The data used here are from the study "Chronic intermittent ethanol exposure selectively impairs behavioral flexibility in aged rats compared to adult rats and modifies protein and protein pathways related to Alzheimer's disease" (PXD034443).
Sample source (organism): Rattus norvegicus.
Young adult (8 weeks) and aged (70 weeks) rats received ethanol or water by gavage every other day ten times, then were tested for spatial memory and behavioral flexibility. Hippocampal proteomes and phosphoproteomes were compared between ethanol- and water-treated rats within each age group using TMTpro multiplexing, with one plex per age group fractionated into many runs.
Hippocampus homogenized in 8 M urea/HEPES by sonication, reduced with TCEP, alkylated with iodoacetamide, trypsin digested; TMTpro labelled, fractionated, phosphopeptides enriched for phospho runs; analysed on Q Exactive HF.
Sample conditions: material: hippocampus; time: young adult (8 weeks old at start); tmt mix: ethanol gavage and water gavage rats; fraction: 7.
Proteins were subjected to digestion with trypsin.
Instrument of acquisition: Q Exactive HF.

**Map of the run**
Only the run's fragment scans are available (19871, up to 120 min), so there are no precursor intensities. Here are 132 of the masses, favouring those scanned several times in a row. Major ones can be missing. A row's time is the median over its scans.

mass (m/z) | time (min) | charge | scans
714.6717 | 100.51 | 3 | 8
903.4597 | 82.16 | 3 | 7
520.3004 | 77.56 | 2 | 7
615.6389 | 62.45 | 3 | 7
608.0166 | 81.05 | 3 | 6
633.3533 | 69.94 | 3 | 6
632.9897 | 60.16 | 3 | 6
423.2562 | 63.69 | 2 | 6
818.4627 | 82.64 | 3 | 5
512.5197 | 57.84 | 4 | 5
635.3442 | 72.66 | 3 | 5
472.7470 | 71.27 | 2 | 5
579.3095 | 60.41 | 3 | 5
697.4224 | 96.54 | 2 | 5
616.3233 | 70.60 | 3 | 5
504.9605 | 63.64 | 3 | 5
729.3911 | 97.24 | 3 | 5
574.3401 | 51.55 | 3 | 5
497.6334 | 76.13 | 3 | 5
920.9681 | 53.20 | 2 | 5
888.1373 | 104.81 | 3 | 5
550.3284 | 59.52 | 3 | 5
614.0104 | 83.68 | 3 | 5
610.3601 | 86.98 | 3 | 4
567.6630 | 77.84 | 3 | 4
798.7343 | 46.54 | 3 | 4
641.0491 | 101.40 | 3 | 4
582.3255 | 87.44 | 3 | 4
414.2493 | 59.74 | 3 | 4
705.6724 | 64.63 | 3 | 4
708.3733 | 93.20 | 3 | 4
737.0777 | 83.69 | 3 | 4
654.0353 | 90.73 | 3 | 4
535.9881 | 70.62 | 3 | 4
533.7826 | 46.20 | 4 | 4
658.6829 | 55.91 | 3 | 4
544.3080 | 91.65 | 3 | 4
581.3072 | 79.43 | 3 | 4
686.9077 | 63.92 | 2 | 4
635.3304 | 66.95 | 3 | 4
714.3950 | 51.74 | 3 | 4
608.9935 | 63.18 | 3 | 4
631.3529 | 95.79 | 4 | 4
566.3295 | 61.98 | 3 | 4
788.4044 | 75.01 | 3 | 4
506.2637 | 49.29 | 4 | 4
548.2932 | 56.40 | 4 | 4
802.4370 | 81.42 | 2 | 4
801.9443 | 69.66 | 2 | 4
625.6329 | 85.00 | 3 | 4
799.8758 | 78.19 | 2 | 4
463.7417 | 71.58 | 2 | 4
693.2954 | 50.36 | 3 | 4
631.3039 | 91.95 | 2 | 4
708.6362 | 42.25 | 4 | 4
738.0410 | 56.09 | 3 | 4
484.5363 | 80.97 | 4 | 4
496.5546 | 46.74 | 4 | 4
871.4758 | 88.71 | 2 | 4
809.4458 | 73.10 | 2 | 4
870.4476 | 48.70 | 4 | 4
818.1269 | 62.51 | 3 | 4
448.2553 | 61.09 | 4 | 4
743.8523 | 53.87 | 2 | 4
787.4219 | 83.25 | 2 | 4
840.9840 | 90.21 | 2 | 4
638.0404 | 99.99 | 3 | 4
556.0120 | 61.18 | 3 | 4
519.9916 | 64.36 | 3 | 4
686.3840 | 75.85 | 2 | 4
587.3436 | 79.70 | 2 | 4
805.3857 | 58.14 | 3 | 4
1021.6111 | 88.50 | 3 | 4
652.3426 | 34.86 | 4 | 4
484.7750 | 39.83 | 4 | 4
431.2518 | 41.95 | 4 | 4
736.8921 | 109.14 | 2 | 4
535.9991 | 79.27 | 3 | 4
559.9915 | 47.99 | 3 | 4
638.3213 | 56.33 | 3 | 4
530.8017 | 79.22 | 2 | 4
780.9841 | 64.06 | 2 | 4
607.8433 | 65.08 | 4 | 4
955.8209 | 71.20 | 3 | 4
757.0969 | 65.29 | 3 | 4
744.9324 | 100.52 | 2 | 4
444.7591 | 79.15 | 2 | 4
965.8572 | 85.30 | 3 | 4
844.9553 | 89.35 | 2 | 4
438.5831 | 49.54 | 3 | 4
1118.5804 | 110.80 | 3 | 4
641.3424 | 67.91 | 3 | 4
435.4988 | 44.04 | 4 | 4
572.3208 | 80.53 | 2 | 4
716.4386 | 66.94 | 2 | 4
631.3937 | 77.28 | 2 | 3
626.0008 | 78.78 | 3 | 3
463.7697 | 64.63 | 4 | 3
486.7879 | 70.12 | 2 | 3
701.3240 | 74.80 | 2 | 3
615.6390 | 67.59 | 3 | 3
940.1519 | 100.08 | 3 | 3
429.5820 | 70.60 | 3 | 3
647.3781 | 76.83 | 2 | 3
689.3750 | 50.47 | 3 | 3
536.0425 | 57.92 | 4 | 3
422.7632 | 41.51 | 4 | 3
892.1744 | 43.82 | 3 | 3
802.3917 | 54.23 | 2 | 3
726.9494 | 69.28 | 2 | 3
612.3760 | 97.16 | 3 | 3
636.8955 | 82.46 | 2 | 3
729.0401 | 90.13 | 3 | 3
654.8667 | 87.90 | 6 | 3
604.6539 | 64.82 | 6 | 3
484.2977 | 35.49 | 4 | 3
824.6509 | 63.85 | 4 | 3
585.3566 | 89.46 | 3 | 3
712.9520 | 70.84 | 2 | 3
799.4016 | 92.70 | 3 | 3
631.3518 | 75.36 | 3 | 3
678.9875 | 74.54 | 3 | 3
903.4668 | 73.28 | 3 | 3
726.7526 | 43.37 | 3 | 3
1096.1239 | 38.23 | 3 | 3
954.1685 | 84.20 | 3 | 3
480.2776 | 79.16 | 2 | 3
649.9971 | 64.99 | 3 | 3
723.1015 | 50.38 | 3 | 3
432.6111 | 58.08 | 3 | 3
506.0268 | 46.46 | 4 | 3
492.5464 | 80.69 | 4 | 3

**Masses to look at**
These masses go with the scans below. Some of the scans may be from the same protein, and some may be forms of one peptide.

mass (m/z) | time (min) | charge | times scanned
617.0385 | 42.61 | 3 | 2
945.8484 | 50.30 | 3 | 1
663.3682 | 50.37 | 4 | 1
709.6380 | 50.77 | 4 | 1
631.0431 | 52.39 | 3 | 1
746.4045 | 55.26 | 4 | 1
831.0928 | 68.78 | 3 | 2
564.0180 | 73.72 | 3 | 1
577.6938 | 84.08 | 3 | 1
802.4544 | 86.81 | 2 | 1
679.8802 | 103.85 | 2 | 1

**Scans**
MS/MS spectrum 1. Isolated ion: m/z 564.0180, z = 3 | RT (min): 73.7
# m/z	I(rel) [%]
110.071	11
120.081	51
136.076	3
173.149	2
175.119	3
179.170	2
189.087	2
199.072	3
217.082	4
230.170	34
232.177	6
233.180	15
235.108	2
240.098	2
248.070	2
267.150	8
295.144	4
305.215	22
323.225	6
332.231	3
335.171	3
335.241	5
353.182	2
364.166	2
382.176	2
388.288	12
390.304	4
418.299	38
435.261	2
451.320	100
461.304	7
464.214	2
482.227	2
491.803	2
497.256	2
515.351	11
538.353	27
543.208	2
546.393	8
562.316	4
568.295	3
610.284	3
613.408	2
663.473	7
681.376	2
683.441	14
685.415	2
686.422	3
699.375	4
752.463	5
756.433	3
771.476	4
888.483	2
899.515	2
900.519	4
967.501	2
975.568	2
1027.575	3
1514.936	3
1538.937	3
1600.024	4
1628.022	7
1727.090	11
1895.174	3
Likeliest peptide: (tmtpro)-LPPASEQVIK(tmtpro)
Reliability: almost certain
Protein: MTSS I-BAR domain containing 2 (Mtss2, D4A3S6)
Peak labels: [(305.215, "tag ion"), (353.182, "int. PPAS"), (390.304, "a1"), (418.299, "b1"), (451.320, "y1"), (482.227, "int. PPASE"), (515.351, "b2"), (546.393, "y2-H2O"), (610.284, "int. PPASEQ"), (663.473, "y3"), (683.441, "b4"), (752.463, "b5-H2O"), (899.515, "b6"), (1027.575, "b7")]

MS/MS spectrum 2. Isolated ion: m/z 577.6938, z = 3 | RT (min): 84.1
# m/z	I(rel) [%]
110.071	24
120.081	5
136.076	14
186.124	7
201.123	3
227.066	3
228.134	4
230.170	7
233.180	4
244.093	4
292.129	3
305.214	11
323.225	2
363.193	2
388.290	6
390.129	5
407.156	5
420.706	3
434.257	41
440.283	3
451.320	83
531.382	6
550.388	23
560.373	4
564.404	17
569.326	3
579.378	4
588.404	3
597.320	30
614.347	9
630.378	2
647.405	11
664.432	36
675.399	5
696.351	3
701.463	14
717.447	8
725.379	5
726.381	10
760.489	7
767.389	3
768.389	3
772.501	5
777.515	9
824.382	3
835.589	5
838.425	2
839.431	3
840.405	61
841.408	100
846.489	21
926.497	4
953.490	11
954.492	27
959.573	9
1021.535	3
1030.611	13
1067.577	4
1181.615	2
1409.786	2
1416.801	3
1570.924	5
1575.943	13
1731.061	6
Likeliest peptide: (tmtpro)-LIGEELAHLK(tmtpro)
Reliability: almost certain
Protein: Ataxin-3 (Atxn3, O35815)
Peak labels: [(110.071, "immonium H"), (305.214, "tag ion"), (451.320, "y1"), (531.382, "b2"), (564.404, "y2"), (588.404, "b3"), (701.463, "y3"), (717.447, "b4"), (772.501, "y4"), (846.489, "b5"), (959.573, "b6"), (1030.611, "b7"), (1731.061, "p")]

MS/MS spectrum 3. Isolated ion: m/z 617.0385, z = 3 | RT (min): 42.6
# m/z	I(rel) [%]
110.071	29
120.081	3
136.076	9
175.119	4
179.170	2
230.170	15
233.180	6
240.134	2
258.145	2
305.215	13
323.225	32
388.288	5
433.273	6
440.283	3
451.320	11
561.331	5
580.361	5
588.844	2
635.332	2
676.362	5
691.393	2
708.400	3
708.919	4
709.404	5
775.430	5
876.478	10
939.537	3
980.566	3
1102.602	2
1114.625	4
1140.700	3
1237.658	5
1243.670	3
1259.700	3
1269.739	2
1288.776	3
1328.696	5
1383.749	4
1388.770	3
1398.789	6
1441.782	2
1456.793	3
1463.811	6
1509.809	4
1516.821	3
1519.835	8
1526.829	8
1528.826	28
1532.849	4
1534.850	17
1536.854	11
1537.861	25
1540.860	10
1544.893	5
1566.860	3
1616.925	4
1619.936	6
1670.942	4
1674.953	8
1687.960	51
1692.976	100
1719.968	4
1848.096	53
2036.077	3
Likeliest peptide: (tmtpro)-QQFK(tmtpro)EEK(tmtpro)
Reliability: highly likely
Protein: Integrin alpha-7 (Itga7, Q63258)
Peak labels: [(120.081, "immonium F"), (305.215, "tag ion"), (433.273, "b1"), (451.320, "y1"), (561.331, "b2"), (580.361, "y2"), (691.393, "y3-H2O"), (708.400, "b3"), (708.919, "y6 2+"), (709.404, "y3"), (1140.700, "b4"), (1269.739, "b5"), (1288.776, "y5"), (1398.789, "b6")]

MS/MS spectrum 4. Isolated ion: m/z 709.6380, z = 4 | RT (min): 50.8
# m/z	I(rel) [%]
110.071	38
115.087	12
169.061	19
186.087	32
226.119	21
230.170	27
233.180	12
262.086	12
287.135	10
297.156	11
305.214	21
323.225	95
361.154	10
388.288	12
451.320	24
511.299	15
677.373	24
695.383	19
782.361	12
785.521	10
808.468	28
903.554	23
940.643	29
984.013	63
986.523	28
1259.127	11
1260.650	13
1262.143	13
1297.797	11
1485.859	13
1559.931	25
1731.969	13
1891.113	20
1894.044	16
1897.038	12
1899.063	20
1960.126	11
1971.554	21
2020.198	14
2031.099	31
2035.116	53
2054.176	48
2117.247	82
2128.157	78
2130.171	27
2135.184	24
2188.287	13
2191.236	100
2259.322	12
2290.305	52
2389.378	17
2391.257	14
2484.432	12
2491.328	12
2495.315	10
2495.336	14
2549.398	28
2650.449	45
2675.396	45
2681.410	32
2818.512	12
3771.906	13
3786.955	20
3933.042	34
Likeliest peptide: (tmtpro)-GQTC(cam)VVHYTGMLEDGK(tmtpro)K(tmtpro)
Reliability: highly likely
Protein: Peptidyl-prolyl cis-trans isomerase FKBP1A (Fkbp1a, Q62658)
Peak labels: [(110.071, "immonium H"), (305.214, "tag ion"), (451.320, "y1"), (940.643, "y3"), (1297.797, "y6"), (1485.859, "y8"), (1731.969, "y10-H2O")]

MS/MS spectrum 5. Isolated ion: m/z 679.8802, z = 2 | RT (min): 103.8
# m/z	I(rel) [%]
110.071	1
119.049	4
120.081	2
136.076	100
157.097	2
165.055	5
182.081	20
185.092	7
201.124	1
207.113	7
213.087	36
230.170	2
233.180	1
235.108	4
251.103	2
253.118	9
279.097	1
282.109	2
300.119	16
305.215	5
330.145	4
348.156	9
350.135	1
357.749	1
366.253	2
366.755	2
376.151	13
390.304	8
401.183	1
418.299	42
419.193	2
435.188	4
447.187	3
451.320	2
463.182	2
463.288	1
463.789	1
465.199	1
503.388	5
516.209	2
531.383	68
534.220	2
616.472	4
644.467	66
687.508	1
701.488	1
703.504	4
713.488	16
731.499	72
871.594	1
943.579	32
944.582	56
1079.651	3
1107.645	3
Likeliest peptide: (tmtpro)-LIISPDYAY
Reliability: almost certain
Protein: Peptidyl-prolyl cis-trans isomerase FKBP1A (Fkbp1a, Q62658)
Peak labels: [(136.076, "immonium Y"), (157.097, "int. SP-CO"), (182.081, "y1"), (185.092, "int. SP"), (201.124, "int. IS"), (213.087, "int. PD"), (235.108, "y2-H2O"), (251.103, "int. DY-CO"), (253.118, "y2"), (279.097, "int. DY"), (282.109, "int. SPD-H2O"), (300.119, "int. SPD"), (305.215, "tag ion"), (350.135, "int. DYA"), (376.151, "int. PDY"), (390.304, "a1"), (418.299, "b1"), (447.187, "int. PDYA"), (463.182, "int. SPDY"), (503.388, "a2"), (531.383, "b2"), (616.472, "a3"), (644.467, "b3"), (703.504, "a4"), (713.488, "b4-H2O"), (731.499, "b4"), (943.579, "b6")]

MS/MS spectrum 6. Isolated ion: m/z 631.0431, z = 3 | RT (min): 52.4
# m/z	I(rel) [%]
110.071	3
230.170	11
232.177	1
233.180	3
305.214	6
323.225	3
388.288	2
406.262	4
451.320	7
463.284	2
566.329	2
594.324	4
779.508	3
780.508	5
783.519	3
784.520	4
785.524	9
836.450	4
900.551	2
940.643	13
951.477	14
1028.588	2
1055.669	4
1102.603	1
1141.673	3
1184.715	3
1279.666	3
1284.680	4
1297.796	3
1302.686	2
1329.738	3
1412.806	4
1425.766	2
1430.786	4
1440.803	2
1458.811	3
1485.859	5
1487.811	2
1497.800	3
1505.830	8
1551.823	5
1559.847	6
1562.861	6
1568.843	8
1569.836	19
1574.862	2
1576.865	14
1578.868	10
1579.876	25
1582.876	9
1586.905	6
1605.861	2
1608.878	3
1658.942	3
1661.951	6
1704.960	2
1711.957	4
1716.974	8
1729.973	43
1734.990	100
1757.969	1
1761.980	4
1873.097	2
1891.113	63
Against scan 4, this peptide measures about 944.42 Da lighter. Recurring here: that scan's y1, y3, y6 and y8.
Likeliest peptide: (tmtpro)-TGMLEDGK(tmtpro)K(tmtpro)
Reliability: highly likely
Protein: Peptidyl-prolyl cis-trans isomerase FKBP1A (Fkbp1a, Q62658)
Peak labels: [(305.214, "tag ion"), (406.262, "b1"), (451.320, "y1"), (463.284, "b2"), (566.329, "a3"), (594.324, "b3"), (836.450, "b5"), (940.643, "y3"), (951.477, "b6"), (1055.669, "y4"), (1184.715, "y5"), (1297.796, "y6"), (1412.806, "a8"), (1440.803, "b8"), (1485.859, "y8"), (1891.113, "p")]

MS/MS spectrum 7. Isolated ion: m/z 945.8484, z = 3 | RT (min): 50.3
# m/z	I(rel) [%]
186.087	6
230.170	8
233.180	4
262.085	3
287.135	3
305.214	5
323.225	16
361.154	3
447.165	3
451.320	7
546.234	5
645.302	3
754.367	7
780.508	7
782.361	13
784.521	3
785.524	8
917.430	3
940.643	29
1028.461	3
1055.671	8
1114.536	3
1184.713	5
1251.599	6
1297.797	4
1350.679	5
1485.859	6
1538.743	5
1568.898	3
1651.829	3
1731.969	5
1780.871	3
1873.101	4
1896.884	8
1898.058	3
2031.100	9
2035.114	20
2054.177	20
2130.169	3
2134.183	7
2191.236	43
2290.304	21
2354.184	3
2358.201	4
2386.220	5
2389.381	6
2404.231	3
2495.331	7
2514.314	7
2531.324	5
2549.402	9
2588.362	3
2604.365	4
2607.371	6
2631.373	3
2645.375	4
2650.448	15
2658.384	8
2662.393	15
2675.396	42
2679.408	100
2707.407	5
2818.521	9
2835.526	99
The same neutral mass as scan 4, in a different charge state and at about the same time. The peaks in common include scan 4's y1, y3, y6 and y8.
Likeliest peptide: (tmtpro)-GQTC(cam)VVHYTGMLEDGK(tmtpro)K(tmtpro)
Reliability: highly likely
Protein: Peptidyl-prolyl cis-trans isomerase FKBP1A (Fkbp1a, Q62658)
Peak labels: [(305.214, "tag ion"), (451.320, "y1"), (940.643, "y3"), (1055.671, "y4"), (1184.713, "y5"), (1297.797, "y6"), (1350.679, "b9"), (1485.859, "y8"), (1538.743, "b11"), (1568.898, "y9-H2O"), (1651.829, "b12"), (1731.969, "y10-H2O"), (1780.871, "b13"), (2835.526, "p")]

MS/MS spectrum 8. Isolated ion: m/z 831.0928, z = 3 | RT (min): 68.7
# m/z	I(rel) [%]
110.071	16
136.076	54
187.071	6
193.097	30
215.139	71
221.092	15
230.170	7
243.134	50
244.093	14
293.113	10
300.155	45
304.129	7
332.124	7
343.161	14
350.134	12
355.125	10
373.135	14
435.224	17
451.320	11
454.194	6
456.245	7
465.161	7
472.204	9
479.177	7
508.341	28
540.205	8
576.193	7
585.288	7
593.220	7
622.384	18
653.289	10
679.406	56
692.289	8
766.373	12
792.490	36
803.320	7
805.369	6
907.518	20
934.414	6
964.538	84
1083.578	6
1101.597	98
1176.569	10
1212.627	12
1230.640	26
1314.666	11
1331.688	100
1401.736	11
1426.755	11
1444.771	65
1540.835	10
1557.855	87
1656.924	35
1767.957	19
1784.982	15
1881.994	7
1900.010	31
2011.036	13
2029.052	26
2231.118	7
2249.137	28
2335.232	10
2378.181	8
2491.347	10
Likeliest peptide: IEGYEDQVLITEHGDLGNGK(tmtpro)
Reliability: almost certain
Protein: F-actin-capping protein subunit alpha-2 (Capza2, Q3T1K5)
Peak labels: [(110.071, "immonium H"), (136.076, "immonium Y"), (187.071, "int. EG"), (193.097, "int. GY-CO"), (215.139, "a2"), (221.092, "int. GY"), (243.134, "b2"), (244.093, "int. DQ"), (293.113, "int. YE"), (300.155, "b3"), (332.124, "int. EGY-H2O"), (343.161, "int. DQV"), (350.134, "int. EGY"), (355.125, "int. EDQ-H2O"), (373.135, "int. EDQ"), (451.320, "y1"), (456.245, "int. DQVL"), (465.161, "int. GYED"), (472.204, "int. EDQV"), (479.177, "int. EGYE"), (508.341, "y2"), (622.384, "y3"), (679.406, "y4"), (792.490, "y5"), (907.518, "y6"), (934.414, "b8"), (964.538, "y7"), (1083.578, "y8-H2O"), (1101.597, "y8"), (1212.627, "y9-H2O"), (1230.640, "y9"), (1314.666, "y10-NH3"), (1331.688, "y10"), (1426.755, "y11-H2O"), (1444.771, "y11"), (1540.835, "y12-NH3"), (1557.855, "y12"), (1656.924, "y13"), (1767.957, "y14-NH3"), (1784.982, "y14"), (1881.994, "y15-H2O"), (1900.010, "y15"), (2011.036, "y16-H2O"), (2029.052, "y16"), (2231.118, "y18-H2O"), (2249.137, "y18"), (2378.181, "y19")]

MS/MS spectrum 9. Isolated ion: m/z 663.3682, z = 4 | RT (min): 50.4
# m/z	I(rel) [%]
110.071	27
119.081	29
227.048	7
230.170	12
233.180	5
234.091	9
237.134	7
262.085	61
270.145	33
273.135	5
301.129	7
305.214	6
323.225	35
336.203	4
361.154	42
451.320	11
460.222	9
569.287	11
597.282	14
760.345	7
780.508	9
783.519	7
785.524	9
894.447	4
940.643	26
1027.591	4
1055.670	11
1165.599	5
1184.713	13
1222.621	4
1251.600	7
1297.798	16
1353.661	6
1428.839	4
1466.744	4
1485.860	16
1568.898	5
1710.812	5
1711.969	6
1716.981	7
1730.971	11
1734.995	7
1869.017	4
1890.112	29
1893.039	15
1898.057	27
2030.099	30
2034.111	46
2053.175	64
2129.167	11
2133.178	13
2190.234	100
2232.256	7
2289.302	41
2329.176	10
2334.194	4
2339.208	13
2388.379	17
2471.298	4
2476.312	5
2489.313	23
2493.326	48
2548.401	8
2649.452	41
Compared with scan 4, this peptide measures about 185.08 Da lighter. Recurring here: that scan's y1, y3, y6 and y8.
Likeliest peptide: (tmtpro)-TC(cam)VVHYTGMLEDGK(tmtpro)K(tmtpro)
Reliability: highly likely
Protein: Peptidyl-prolyl cis-trans isomerase FKBP1A (Fkbp1a, Q62658)
Peak labels: [(110.071, "immonium H"), (305.214, "tag ion"), (451.320, "y1"), (940.643, "y3"), (1055.670, "y4"), (1165.599, "b7"), (1184.713, "y5"), (1222.621, "b8"), (1297.798, "y6"), (1353.661, "b9"), (1428.839, "y7"), (1466.744, "b10"), (1485.860, "y8"), (1568.898, "y9-H2O"), (1710.812, "b12"), (1869.017, "y11-H2O")]

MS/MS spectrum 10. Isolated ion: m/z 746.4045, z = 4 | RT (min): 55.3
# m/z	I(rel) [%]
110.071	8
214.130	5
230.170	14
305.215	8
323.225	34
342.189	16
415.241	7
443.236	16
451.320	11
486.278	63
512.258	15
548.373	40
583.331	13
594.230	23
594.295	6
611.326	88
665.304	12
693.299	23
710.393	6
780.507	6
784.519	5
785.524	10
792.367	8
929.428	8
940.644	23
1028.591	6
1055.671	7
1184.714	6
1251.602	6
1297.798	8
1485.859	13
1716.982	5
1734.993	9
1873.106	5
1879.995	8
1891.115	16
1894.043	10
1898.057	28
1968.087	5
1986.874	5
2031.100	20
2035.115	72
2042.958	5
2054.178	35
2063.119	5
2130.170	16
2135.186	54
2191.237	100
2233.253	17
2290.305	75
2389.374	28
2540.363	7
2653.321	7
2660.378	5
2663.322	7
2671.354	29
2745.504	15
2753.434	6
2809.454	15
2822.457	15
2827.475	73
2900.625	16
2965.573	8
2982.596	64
Likeliest peptide: (tmtpro)-RGQTC(triox)VVHYTGMLEDGK(tmtpro)K(tmtpro)
Reliability: less likely
Protein: Peptidyl-prolyl cis-trans isomerase FKBP1A (Fkbp1a, Q62658), if the peptide is right
Peak labels: [(110.071, "immonium H"), (305.215, "tag ion"), (451.320, "y1"), (940.644, "y3"), (1055.671, "y4"), (1184.714, "y5"), (1297.798, "y6"), (1485.859, "y8"), (1968.087, "y12-H2O"), (2042.958, "b15"), (2982.596, "p")]

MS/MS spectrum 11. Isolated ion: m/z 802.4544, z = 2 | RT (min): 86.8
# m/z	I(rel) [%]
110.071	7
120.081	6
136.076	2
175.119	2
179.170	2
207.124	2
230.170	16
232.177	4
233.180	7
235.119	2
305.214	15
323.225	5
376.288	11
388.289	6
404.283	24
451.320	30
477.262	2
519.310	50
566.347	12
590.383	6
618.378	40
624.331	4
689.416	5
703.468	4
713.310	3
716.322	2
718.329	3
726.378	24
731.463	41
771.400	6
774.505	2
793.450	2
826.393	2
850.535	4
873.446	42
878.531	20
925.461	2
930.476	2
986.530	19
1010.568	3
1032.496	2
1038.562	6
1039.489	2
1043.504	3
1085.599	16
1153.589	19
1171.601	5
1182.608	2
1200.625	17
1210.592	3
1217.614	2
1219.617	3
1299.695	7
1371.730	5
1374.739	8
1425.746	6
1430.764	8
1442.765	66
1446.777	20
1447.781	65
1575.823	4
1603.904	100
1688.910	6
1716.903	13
Likeliest peptide: (tmtpro)-VDVIFC(cam)DK(tmtpro)
Reliability: almost certain
Protein: Ubiquitin carboxyl-terminal hydrolase 7 (Usp7, Q4VSI4)
Peak labels: [(120.081, "immonium F"), (305.214, "tag ion"), (376.288, "a1"), (404.283, "b1"), (451.320, "y1"), (519.310, "b2"), (566.347, "y2"), (590.383, "a3"), (618.378, "b3"), (703.468, "a4"), (726.378, "y3"), (731.463, "b4"), (793.450, "p-H2O 2+"), (850.535, "a5"), (873.446, "y4"), (878.531, "b5"), (986.530, "y5"), (1010.568, "a6"), (1038.562, "b6"), (1085.599, "y6"), (1153.589, "b7"), (1182.608, "y7-H2O"), (1200.625, "y7"), (1603.904, "p")]

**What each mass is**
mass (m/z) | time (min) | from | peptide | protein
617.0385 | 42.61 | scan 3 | (tmtpro)-QQFK(tmtpro)EEK(tmtpro) | Itga7
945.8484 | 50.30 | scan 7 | (tmtpro)-GQTC(cam)VVHYTGMLEDGK(tmtpro)K(tmtpro) | Fkbp1a
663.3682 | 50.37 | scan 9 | (tmtpro)-TC(cam)VVHYTGMLEDGK(tmtpro)K(tmtpro) | Fkbp1a
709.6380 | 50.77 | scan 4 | (tmtpro)-GQTC(cam)VVHYTGMLEDGK(tmtpro)K(tmtpro) | Fkbp1a
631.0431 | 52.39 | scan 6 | (tmtpro)-TGMLEDGK(tmtpro)K(tmtpro) | Fkbp1a
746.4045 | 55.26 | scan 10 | (tmtpro)-RGQTC(triox)VVHYTGMLEDGK(tmtpro)K(tmtpro) (only a guess) | Fkbp1a, if the peptide is right
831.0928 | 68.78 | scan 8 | IEGYEDQVLITEHGDLGNGK(tmtpro) | Capza2
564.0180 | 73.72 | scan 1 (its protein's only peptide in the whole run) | (tmtpro)-LPPASEQVIK(tmtpro) | Mtss2 (rests on one peptide)
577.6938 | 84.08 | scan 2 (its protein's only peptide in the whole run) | (tmtpro)-LIGEELAHLK(tmtpro) | Atxn3 (rests on one peptide)
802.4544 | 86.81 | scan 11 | (tmtpro)-VDVIFC(cam)DK(tmtpro) | Usp7
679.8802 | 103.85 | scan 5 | (tmtpro)-LIISPDYAY | Fkbp1a

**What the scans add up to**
- Scans 4, 5, 6, 7 and 9: 4 peptides of Peptidyl-prolyl cis-trans isomerase FKBP1A (Fkbp1a, Q62658). These scans cover residues 20-36 and 75-83 of its 108 residues. Scan 10 may belong here too.